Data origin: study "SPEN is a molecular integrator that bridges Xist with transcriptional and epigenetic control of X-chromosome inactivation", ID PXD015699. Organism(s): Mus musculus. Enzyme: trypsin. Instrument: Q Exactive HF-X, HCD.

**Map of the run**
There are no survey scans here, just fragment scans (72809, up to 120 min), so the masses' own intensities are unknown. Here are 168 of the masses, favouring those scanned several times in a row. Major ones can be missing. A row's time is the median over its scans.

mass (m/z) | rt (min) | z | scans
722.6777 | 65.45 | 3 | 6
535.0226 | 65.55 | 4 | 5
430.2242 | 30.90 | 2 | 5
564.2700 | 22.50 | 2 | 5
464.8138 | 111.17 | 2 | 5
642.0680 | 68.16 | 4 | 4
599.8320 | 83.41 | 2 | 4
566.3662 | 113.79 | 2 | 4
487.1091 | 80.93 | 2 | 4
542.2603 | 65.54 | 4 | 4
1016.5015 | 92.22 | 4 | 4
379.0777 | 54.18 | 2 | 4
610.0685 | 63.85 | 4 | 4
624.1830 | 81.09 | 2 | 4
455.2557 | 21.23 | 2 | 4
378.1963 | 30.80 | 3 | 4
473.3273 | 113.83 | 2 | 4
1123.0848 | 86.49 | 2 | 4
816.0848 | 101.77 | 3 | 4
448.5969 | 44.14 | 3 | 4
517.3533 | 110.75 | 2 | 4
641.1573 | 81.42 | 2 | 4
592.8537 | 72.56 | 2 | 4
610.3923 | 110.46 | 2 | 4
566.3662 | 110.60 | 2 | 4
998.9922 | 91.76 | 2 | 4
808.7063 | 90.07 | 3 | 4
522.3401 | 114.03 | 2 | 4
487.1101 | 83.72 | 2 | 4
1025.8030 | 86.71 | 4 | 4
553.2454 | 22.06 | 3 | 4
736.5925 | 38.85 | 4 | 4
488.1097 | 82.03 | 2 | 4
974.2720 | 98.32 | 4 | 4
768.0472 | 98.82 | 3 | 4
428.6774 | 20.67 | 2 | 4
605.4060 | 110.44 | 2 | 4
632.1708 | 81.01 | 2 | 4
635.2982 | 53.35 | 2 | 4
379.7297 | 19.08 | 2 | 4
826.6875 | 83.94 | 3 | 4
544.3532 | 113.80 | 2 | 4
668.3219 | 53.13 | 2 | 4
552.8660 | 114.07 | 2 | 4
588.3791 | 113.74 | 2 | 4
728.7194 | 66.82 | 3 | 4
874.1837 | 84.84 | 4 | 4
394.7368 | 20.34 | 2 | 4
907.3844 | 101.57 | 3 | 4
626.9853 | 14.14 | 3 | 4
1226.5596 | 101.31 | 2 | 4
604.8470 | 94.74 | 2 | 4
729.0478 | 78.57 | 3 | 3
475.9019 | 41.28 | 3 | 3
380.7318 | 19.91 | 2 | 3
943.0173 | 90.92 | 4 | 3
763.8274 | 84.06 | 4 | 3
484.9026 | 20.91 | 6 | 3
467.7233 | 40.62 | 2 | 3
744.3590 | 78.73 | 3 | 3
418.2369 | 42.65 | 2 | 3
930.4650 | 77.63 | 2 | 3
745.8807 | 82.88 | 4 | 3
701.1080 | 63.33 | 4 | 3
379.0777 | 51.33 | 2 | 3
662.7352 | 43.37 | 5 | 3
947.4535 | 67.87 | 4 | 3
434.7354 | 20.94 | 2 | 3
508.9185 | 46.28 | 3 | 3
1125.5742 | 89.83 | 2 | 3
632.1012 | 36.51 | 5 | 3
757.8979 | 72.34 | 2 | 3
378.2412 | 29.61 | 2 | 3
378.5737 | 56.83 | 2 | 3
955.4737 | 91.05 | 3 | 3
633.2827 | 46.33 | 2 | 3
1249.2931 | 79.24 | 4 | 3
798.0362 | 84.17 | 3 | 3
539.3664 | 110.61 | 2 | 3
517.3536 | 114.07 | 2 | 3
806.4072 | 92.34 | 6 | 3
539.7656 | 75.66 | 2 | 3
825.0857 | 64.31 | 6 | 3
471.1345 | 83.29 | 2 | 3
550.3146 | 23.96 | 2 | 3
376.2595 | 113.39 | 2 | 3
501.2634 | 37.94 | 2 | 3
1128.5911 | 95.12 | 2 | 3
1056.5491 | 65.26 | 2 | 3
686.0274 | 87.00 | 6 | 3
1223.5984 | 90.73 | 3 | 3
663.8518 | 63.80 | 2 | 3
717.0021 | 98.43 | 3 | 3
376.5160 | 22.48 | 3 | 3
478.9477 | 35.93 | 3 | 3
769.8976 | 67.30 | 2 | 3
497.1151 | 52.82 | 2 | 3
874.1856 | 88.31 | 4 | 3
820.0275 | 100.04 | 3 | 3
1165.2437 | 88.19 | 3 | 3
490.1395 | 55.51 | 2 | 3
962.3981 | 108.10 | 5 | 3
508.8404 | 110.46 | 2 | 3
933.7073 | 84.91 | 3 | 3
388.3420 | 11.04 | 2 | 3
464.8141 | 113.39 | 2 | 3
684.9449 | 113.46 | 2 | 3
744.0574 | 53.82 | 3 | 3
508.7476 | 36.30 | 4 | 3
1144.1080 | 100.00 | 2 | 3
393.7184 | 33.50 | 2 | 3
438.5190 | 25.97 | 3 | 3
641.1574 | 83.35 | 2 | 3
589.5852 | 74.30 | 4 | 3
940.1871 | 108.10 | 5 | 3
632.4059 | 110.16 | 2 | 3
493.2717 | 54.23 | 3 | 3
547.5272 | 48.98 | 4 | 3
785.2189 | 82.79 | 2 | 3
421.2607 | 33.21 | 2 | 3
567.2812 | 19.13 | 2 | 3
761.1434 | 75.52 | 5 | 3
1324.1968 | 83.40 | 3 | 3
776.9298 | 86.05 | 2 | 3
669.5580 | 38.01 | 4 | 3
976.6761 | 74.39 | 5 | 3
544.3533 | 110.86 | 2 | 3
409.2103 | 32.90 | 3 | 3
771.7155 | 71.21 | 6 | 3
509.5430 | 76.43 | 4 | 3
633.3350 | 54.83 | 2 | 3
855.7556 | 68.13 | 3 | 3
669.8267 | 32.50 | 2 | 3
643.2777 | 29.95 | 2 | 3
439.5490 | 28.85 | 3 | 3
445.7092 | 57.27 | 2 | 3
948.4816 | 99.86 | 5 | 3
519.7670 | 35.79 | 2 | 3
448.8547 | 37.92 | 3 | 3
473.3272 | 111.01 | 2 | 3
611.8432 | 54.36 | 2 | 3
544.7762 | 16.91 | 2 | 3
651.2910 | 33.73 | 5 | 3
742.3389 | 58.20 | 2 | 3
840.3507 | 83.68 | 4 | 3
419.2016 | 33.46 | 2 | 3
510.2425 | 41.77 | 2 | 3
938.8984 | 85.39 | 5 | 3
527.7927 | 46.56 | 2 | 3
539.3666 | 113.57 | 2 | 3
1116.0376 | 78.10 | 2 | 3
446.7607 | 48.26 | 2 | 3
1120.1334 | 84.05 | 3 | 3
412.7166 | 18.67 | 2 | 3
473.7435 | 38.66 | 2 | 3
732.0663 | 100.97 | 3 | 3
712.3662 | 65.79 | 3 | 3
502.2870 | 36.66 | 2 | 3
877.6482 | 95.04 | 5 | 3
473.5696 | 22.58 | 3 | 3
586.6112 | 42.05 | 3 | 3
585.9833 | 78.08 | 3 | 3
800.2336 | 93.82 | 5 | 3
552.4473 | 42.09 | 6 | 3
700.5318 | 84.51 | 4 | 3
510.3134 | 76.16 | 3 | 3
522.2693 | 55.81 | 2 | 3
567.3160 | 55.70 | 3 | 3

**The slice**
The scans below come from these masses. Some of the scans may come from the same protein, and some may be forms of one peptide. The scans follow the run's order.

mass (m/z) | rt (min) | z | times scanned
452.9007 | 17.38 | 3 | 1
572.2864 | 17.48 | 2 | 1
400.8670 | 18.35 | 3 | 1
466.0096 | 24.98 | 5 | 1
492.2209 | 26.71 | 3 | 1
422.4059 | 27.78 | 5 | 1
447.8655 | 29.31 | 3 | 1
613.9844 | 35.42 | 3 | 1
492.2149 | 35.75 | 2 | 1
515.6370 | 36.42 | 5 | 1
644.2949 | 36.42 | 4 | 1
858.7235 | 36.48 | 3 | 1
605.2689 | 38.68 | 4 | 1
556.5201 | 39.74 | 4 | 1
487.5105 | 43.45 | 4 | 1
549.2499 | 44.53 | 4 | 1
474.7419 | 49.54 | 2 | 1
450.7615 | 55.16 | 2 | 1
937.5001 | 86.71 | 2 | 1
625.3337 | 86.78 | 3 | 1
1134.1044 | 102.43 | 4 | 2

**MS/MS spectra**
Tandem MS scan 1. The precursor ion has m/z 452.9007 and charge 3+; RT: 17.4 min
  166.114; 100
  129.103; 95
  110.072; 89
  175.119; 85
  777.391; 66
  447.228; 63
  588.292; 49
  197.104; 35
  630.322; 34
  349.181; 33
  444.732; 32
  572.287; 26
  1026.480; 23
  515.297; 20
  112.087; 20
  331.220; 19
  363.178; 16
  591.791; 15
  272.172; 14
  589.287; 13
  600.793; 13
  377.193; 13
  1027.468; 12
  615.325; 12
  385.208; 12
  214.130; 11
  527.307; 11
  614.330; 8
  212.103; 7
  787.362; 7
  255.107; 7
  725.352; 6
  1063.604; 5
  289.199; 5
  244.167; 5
Ion assignments: 175.119 y1 +R; 331.220 y2 +R; 166.114 y2++; 385.208 y6++; 572.287 y9++ +YPN; 214.130 b2 +GR; 377.193 b3 +Y; 588.292 b5 +PN; 725.352 b6 +H; 363.178 b6++; 1026.480 b9 +SVD; 591.791 b10++ +R; 527.307 y4-H2O; 614.330 y5-H2O; 615.325 y5-NH3; 197.104 b2-NH3; 447.228 p-NH3+++; 212.103 int PN; 110.072 immonium H; 112.087 immonium R-NH3
Peptide: GRYPNHSVDRR
Assignment confidence: 0.99
Alternative assignments: nothing close

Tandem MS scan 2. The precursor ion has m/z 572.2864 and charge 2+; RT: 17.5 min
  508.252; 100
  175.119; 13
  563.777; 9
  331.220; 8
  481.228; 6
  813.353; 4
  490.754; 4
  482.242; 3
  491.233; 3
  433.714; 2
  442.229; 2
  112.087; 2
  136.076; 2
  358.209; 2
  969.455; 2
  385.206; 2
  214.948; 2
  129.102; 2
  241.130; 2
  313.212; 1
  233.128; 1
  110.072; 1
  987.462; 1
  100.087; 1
Against scan 1, this peptide measures about 213.12 Da lighter. Recurring here: that scan's y1, y2 and y6++. Shifted by that mass: scan 1's b9 to 813.353 (b7 here).
Ion assignments: 175.119 y1 +R; 331.220 y2 +R; 385.206 y6++; 442.229 y7++ +N; 490.754 y8++ +P; 813.353 b7; 969.455 b8 +R; 313.212 y2-H2O; 433.714 y7-NH3++; 482.242 y8-NH3++; 233.128 a2; 563.777 p-NH3++; 110.072 immonium H; 112.087 immonium R-NH3; 136.076 immonium Y
Peptide: YPNHSVDRR
Assignment confidence: 0.99
Alternative assignments: nothing close

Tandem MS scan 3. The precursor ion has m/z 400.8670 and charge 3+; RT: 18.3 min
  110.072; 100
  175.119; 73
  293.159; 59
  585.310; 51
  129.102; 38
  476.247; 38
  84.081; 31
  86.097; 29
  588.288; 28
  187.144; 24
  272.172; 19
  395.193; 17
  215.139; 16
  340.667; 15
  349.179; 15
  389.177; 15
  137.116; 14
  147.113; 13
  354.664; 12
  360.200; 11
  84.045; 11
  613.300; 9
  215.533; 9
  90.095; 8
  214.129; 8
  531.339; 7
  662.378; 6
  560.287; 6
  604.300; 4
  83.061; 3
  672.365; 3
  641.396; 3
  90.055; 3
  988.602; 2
Compared with scan 1, the neutral mass is about 156.10 Da lighter. Shared peaks include scan 1's b2, b5 and y1.
Ion assignments: 175.119 y1 +R; 476.247 y4 +SVD; 613.300 y5 +H; 214.129 b2 +GR; 588.288 b5 +YPN; 354.664 b6-NH3++; 395.193 p-NH3+++; 110.072 immonium H
Peptide: GRYPNHSVDR
Assignment confidence: 0.70
Alternative assignments: something else, 0.30

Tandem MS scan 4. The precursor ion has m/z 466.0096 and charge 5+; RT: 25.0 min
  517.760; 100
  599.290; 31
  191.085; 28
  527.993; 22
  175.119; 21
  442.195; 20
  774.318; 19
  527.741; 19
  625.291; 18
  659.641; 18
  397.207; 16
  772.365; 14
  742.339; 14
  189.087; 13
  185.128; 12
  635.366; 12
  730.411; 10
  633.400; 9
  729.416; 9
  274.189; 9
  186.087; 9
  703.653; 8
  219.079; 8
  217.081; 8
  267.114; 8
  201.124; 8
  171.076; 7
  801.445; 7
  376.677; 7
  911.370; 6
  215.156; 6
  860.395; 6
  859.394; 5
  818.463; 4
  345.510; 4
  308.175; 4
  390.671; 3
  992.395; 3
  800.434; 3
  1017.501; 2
Ion assignments: 175.119 y1 +R; 517.760 y9++; 345.510 y9+++; 599.290 y10++ +Y; 659.641 y17+++; 219.079 b2 +SM; 992.395 b9; 191.085 a2; 186.087 int GQ
Peptide: SMMGDREGQHYPERHGGPER
Assignment confidence: 0.90
Alternative assignments: nothing close

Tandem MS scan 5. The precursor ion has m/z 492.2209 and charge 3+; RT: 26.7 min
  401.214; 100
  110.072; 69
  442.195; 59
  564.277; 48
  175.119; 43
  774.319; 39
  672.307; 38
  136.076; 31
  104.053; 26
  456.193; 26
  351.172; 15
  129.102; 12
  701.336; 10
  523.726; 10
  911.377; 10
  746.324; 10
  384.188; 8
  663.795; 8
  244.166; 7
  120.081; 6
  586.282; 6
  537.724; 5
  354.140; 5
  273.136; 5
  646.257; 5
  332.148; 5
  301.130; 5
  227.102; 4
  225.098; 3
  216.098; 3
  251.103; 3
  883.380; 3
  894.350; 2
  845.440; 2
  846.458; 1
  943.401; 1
Ion assignments: 175.119 y1 +R; 401.214 y3 +PE; 564.277 y4 +Y; 701.336 y5 +H; 351.172 y5++; 586.282 y9++; 672.307 y11++ +GD; 646.257 b6; 774.319 b7 +Q; 911.377 b8 +H; 456.193 b8++; 537.724 b9++ +Y; 384.188 y3-NH3; 663.795 y11-NH3++; 894.350 b8-NH3; 746.324 a7; 883.380 a8; 227.102 int PE; 273.136 int HY-CO; 301.130 int HY; 104.053 immonium M; 110.072 immonium H; 136.076 immonium Y
Peptide: MGDREGQHYPER
Assignment confidence: 0.99
Alternative assignments: nothing close

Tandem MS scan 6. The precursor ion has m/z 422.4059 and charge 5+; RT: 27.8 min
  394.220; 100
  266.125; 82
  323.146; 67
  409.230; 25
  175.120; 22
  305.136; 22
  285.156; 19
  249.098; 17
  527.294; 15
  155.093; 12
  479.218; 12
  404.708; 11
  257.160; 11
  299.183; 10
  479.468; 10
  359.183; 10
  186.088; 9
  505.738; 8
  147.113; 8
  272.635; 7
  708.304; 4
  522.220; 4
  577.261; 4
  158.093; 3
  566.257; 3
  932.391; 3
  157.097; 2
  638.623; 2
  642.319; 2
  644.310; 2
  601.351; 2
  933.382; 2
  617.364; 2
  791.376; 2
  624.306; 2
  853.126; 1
Ion assignments: 175.120 y1 +R; 404.708 y6++; 505.738 y8++ +SD; 791.376 y12++; 566.257 y13+++ +D; 299.183 b3 +RAA; 527.294 b5 +LD; 642.319 b6 +D; 158.093 y1-NH3; 644.310 y5-NH3; 624.306 b6-H2O
Peptide: RAALDDRYHSDFSRQDR
Assignment confidence: 0.90
Alternative assignments: nothing close

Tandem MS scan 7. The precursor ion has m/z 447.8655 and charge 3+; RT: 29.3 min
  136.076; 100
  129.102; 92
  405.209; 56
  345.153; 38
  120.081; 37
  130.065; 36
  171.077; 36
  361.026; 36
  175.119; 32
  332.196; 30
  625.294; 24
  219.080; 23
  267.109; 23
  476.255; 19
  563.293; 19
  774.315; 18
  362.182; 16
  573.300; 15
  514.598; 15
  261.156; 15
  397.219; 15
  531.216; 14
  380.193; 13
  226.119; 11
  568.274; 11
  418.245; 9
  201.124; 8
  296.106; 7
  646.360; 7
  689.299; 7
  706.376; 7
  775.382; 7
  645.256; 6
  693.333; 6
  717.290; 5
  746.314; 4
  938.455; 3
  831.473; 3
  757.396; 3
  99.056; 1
Ion assignments: 261.156 y2 +NK; 405.209 y4 +GS; 568.274 y5 +Y; 625.294 y6 +G; 531.216 b5; 717.290 b6 +W; 774.315 b7 +G; 129.102 y1-H2O; 689.299 a6; 136.076 immonium Y
Peptide: DSRDGWGYGSNK
Assignment confidence: 0.90
Alternative assignments: nothing close

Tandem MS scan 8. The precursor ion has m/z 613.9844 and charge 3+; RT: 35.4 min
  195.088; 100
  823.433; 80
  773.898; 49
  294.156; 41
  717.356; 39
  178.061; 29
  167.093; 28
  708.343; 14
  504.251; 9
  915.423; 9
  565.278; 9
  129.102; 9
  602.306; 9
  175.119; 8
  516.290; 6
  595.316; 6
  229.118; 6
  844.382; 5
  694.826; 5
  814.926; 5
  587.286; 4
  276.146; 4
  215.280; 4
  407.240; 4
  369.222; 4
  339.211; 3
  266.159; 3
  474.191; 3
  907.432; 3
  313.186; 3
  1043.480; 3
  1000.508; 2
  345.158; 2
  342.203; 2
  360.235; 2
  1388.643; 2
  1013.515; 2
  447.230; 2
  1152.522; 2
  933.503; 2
Ion assignments: 175.119 y1 +R; 447.230 y4 +GQS; 504.251 y5 +G; 708.343 y7 +GF; 907.432 y9 +QA; 1152.522 y12 +GGM; 717.356 y14++ +PR[+28.0313]; 773.898 y15++ +I; 823.433 y16++ +V; 195.088 b2 +GH; 294.156 b3 +V; 407.240 b4 +I; 933.503 b9; 595.316 b12++ +QAG; 814.926 y16-NH3++; 276.146 b3-H2O; 167.093 a2; 266.159 a3; 339.211 int PR[+28.0313]G
Peptide: GHVIPR[+28.0313]GGMQAGFGGQSR
Assignment confidence: 0.85
Alternative assignments: something else, 0.15

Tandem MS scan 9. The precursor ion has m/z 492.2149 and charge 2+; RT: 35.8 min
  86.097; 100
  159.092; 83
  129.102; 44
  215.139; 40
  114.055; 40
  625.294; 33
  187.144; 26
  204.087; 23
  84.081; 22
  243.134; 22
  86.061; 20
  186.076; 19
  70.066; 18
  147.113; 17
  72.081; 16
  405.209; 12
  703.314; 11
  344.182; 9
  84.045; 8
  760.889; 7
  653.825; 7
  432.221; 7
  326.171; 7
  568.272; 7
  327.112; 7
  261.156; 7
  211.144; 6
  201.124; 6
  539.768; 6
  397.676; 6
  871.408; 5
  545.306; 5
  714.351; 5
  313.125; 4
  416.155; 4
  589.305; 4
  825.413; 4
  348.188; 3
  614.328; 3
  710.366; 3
Compared with scan 7, the neutral mass is about 358.16 Da lighter. The peaks in common include scan 7's y2, y4, y5 and y6. Moved by the same mass: scan 7's b7 to 416.155 (b4 here).
Ion assignments: 147.113 y1 +K; 261.156 y2 +N; 348.188 y3 +S; 405.209 y4 +G; 568.272 y5 +Y; 625.294 y6 +G; 416.155 b4; 129.102 y1-H2O; 397.676 y7-NH3++; 84.081 immonium K-NH3; 159.092 immonium W
Peptide: DGWGYGSNK
Assignment confidence: 0.99
Alternative assignments: nothing close

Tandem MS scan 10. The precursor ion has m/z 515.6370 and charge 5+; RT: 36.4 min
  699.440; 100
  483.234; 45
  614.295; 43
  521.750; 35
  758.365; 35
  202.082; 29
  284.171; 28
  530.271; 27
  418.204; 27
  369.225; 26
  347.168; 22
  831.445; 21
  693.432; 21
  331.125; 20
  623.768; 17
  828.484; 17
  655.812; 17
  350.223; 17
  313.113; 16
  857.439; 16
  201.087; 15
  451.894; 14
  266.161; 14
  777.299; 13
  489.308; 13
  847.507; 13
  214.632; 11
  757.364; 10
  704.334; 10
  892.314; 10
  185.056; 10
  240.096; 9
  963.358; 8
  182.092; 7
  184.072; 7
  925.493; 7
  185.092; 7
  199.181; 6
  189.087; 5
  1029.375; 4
Ion assignments: 284.171 y2 +HK; 623.768 y11++; 521.750 b8++; 614.295 b10++ +QG; 266.161 y2-H2O; 655.812 b11-H2O++
Peptide: RLEDDRAWQGTADGGMMERDHK
Assignment confidence: 0.60
Alternative assignments: something else, 0.40

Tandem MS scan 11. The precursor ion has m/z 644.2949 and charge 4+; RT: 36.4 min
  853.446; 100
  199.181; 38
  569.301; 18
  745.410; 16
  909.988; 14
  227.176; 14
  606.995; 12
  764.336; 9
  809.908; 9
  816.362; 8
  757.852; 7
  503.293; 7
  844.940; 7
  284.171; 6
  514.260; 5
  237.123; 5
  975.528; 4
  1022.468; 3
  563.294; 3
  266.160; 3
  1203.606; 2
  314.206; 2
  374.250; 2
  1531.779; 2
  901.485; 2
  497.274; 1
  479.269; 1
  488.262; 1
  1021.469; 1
Ion assignments: 284.171 y2 +HK; 514.260 b4; 757.852 b13++; 764.336 b20+++; 266.160 y2-H2O
Peptide: RLEDDRAWQGTADGGMMERDHK
Assignment confidence: 0.60
Alternative assignments: something else, 0.40

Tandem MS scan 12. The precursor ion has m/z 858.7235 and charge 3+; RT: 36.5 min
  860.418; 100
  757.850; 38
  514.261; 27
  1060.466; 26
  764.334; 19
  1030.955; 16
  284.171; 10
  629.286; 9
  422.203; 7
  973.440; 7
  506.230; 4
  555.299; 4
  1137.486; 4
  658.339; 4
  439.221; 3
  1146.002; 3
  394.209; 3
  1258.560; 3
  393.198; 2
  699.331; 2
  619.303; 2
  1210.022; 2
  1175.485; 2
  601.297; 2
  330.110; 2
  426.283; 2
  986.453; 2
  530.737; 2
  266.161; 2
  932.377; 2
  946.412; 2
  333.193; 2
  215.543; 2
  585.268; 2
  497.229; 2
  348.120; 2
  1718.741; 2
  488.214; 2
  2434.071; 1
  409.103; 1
Ion assignments: 284.171 y2 +HK; 555.299 y4 +RD; 946.412 y7 +MME; 1060.466 y9 +GG; 530.737 y9++; 1175.485 y10 +D; 1718.741 y15; 973.440 y17++ +RA; 1030.955 y18++ +D; 514.261 b4; 629.286 b5 +D; 393.198 b6++ +R; 757.850 b13++; 1146.002 b20++; 266.161 y2-H2O; 497.229 b4-NH3; 1137.486 b20-NH3++; 601.297 a5
Peptide: RLEDDRAWQGTADGGMMERDHK
Assignment confidence: 0.90
Alternative assignments: nothing close

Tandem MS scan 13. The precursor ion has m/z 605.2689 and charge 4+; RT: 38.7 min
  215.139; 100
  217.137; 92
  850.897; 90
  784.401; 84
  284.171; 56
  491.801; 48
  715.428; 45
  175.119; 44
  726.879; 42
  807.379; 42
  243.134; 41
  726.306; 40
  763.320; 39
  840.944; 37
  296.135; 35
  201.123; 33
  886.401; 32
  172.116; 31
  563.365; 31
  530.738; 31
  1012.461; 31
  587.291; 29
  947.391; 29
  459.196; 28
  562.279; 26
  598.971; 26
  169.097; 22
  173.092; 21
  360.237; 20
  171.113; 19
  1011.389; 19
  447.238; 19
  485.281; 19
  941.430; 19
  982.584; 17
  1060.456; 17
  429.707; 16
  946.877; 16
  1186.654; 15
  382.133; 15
Compared with scan 12, this peptide measures about 156.10 Da lighter. Shared peaks include scan 12's y2, y9 and y9++.
Ion assignments: 284.171 y2 +HK; 1060.456 y9; 530.738 y9++; 243.134 b2 +LE; 886.401 b7; 215.139 a2
Peptide: LEDDRAWQGTADGGMMERDHK
Assignment confidence: 0.60
Alternative assignments: something else, 0.40

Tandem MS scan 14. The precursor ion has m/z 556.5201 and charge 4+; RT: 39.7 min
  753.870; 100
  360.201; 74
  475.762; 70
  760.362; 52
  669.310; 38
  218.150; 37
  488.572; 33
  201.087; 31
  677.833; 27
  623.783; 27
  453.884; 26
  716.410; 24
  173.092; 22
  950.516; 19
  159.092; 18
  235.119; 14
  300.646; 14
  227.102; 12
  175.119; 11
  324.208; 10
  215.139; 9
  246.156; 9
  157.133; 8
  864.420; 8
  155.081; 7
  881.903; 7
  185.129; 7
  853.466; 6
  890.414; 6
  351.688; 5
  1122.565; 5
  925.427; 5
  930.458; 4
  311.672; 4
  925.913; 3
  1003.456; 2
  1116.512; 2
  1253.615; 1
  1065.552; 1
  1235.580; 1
Ion assignments: 218.150 y2 +AK; 864.420 y7; 488.572 y12+++; 760.362 b6; 453.884 b11+++; 890.414 b14++ +AYW; 1003.456 b16++ +PE; 669.310 b16+++; 881.903 b14-NH3++; 159.092 immonium W
Peptide: RPYEVDGRRDDAYWPEAK
Assignment confidence: 0.60
Alternative assignments: something else, 0.40

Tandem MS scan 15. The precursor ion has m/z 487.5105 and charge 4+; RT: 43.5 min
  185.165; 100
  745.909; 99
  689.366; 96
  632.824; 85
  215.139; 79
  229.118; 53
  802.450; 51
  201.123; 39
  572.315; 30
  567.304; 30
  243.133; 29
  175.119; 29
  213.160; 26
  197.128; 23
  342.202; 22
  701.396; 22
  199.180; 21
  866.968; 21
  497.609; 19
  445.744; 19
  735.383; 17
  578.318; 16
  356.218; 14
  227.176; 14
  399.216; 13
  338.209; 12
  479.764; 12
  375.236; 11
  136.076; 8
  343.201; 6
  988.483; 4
Ion assignments: none
Peptide: no confident match

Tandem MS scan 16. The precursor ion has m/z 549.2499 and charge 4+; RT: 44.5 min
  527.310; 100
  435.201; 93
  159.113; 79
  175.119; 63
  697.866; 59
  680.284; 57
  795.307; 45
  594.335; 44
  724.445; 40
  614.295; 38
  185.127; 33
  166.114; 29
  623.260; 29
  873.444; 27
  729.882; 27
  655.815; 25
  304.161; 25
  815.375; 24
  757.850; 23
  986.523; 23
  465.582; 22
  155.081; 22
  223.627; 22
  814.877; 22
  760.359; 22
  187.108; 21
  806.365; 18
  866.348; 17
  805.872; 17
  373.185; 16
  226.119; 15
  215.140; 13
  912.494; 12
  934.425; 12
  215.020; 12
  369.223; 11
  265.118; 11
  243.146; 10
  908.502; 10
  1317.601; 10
Against scan 12, the neutral mass is about 380.18 Da lighter. The peaks in common include that scan's b13++. Moved by the same mass: that scan's y4 to 175.119 (y1 here), y9 to 680.284 (y6 here), y10 to 795.307 (y7 here).
Ion assignments: 175.119 y1 +R; 304.161 y2 +E; 435.201 y3 +M; 623.260 y5 +GM; 680.284 y6 +G; 795.307 y7 +D; 866.348 y8 +A; 614.295 b10++; 757.850 b13++ +TAD; 814.877 b15++ +GG; 655.815 b11-H2O++; 805.872 b15-H2O++; 806.365 b15-NH3++; 815.375 b15++ M+1
Peptide: RLEDDRAWQGTADGGMMER
Assignment confidence: 0.99
Alternative assignments: nothing close

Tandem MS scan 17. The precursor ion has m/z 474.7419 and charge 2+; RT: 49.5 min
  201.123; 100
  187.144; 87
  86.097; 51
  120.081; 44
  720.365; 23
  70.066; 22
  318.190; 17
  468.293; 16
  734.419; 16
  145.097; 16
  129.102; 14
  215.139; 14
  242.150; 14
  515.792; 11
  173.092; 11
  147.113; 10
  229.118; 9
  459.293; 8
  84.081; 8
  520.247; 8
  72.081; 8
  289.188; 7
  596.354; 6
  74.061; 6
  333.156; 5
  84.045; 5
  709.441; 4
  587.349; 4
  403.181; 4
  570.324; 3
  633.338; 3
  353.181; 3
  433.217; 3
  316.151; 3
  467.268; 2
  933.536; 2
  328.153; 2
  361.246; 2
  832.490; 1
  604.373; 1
Ion assignments: 318.190 y2 +YK[+8.0142]; 520.247 y4 +DS; 633.338 y5 +L; 720.365 y6 +S; 229.118 b2 +DI; 316.151 b3 +S; 201.123 a2; 403.181 int SLDS; 86.097 immonium L/I
Peptide: DISLDSYK[+8.0142]
Assignment confidence: 0.45
Alternative assignments: something else, 0.55

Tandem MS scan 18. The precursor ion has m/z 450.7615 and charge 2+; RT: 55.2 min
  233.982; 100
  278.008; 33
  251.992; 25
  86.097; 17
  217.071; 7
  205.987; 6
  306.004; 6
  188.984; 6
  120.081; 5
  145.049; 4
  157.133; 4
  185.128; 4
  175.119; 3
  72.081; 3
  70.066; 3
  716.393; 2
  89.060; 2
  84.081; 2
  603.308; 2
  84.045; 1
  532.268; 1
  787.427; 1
Ion assignments: 175.119 y1 +R; 532.268 y4 +DLE; 603.308 y5 +A; 716.393 y6 +L; 787.427 y7 +A; 185.128 b2 +LA; 157.133 a2; 84.045 immonium E-H2O; 86.097 immonium L/I
Peptide: LALADLER
Assignment confidence: 0.90
Alternative assignments: nothing close

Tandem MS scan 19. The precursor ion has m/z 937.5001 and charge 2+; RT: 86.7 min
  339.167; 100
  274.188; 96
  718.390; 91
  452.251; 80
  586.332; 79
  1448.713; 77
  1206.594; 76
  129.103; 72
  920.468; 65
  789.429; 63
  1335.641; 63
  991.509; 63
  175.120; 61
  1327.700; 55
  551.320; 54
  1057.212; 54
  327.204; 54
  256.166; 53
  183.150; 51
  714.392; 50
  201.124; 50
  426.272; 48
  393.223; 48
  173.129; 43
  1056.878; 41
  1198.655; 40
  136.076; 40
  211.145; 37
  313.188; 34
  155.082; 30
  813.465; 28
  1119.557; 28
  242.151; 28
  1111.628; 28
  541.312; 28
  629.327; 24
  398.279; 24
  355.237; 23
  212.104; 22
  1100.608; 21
Ion assignments: 175.120 y1 +R; 393.223 y3 +AF; 718.390 y6 +PLD; 789.429 y7 +A; 920.468 y8 +M; 991.509 y9 +A; 1119.557 y10 +Q; 1206.594 y11 +S; 1335.641 y12 +E; 1448.713 y13 +L; 256.166 b3 +LAA; 327.204 b4 +A; 426.272 b5 +V; 398.279 a5; 242.151 int AAV; 313.188 int AAAV; 355.237 int AAVL
Peptide: LAAAVLESQAMAPLDAFR
Assignment confidence: 0.99
Alternative assignments: nothing close

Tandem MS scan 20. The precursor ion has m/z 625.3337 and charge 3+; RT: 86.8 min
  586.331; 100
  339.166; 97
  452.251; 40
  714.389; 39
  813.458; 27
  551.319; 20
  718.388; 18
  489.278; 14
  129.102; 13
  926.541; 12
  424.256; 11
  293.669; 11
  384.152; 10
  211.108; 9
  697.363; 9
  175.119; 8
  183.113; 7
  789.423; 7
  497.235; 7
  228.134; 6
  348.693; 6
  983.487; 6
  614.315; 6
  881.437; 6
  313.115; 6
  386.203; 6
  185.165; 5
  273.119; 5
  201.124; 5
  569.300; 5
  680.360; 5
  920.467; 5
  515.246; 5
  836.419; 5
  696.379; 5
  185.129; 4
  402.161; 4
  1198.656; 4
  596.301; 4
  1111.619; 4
Same neutral mass as scan 19, at another charge and at about the same time. The peaks in common include scan 19's y1, y6, y7 and y8.
Ion assignments: 175.119 y1 +R; 718.388 y6; 789.423 y7 +A; 920.467 y8 +M; 185.129 b2 +LA
Peptide: LAAAVLESQAMAPLDAFR
Assignment confidence: 0.90
Alternative assignments: nothing close

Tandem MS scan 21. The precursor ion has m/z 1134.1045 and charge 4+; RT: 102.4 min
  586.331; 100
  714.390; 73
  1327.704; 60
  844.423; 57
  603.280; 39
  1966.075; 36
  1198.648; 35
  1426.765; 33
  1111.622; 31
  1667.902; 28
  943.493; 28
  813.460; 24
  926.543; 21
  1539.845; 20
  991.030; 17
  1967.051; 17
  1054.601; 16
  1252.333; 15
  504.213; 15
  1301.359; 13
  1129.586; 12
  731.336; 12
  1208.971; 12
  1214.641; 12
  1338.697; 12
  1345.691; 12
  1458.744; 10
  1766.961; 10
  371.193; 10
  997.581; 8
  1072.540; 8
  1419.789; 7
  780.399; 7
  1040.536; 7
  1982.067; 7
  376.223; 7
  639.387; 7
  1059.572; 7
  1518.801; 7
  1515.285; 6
Ion assignments: 1059.572 y9; 1518.801 y13; 991.030 y17++; 1515.285 y26++; 376.223 b3 +YVL; 780.399 b6 +EQF; 1458.744 b24++; 1967.051 b33++; 1129.586 p-H2O++++
Peptide: YVLEQFLQQELLINITEHELVPEHVVMTKEEVTELLAR
Assignment confidence: 0.60
Alternative assignments: something else, 0.40

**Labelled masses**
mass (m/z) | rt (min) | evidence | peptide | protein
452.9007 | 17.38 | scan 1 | GRYPNHSVDRR | Safb
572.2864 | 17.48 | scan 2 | YPNHSVDRR | Safb
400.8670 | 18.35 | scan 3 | GRYPNHSVDR (uncertain) | Safb, if the peptide is right
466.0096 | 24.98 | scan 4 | SMMGDREGQHYPERHGGPER | Safb
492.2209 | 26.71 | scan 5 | MGDREGQHYPER | Safb
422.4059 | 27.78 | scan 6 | RAALDDRYHSDFSRQDR | Safb
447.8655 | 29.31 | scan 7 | DSRDGWGYGSNK | Safb
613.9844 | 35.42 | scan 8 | GHVIPR[+28.0313]GGMQAGFGGQSR | Safb
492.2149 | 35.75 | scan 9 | DGWGYGSNK | Safb
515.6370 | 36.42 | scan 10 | RLEDDRAWQGTADGGMMERDHK (uncertain) | Safb, if the peptide is right
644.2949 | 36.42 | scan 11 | RLEDDRAWQGTADGGMMERDHK (uncertain) | Safb, if the peptide is right
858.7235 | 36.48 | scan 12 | RLEDDRAWQGTADGGMMERDHK | Safb
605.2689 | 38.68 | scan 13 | LEDDRAWQGTADGGMMERDHK (uncertain) | Safb, if the peptide is right
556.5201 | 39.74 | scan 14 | RPYEVDGRRDDAYWPEAK (uncertain) | Safb, if the peptide is right
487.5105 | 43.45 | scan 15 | unknown | -
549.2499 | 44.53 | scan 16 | RLEDDRAWQGTADGGMMER | Safb
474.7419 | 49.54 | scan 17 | DISLDSYK[+8.0142] (only a guess) | Cenpf, if the peptide is right
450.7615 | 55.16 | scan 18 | LALADLER | Cenpf
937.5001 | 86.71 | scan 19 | LAAAVLESQAMAPLDAFR | Prdm14
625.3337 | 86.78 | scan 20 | LAAAVLESQAMAPLDAFR | Prdm14
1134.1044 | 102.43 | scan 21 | YVLEQFLQQELLINITEHELVPEHVVMTKEEVTELLAR (uncertain) | Polr2e, if the peptide is right

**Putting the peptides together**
- Scans 1, 2, 4, 5, 6, 7, 8, 9, 12 and 16: 10 peptides of Scaffold attachment factor B1 (Safb, D3YXK2). These scans cover residues 751-767, 777-787, 792-811, 815-826, 848-869 and 907-924 of its 937 residues. Scans 3, 10, 11, 13 and 14 may belong here too.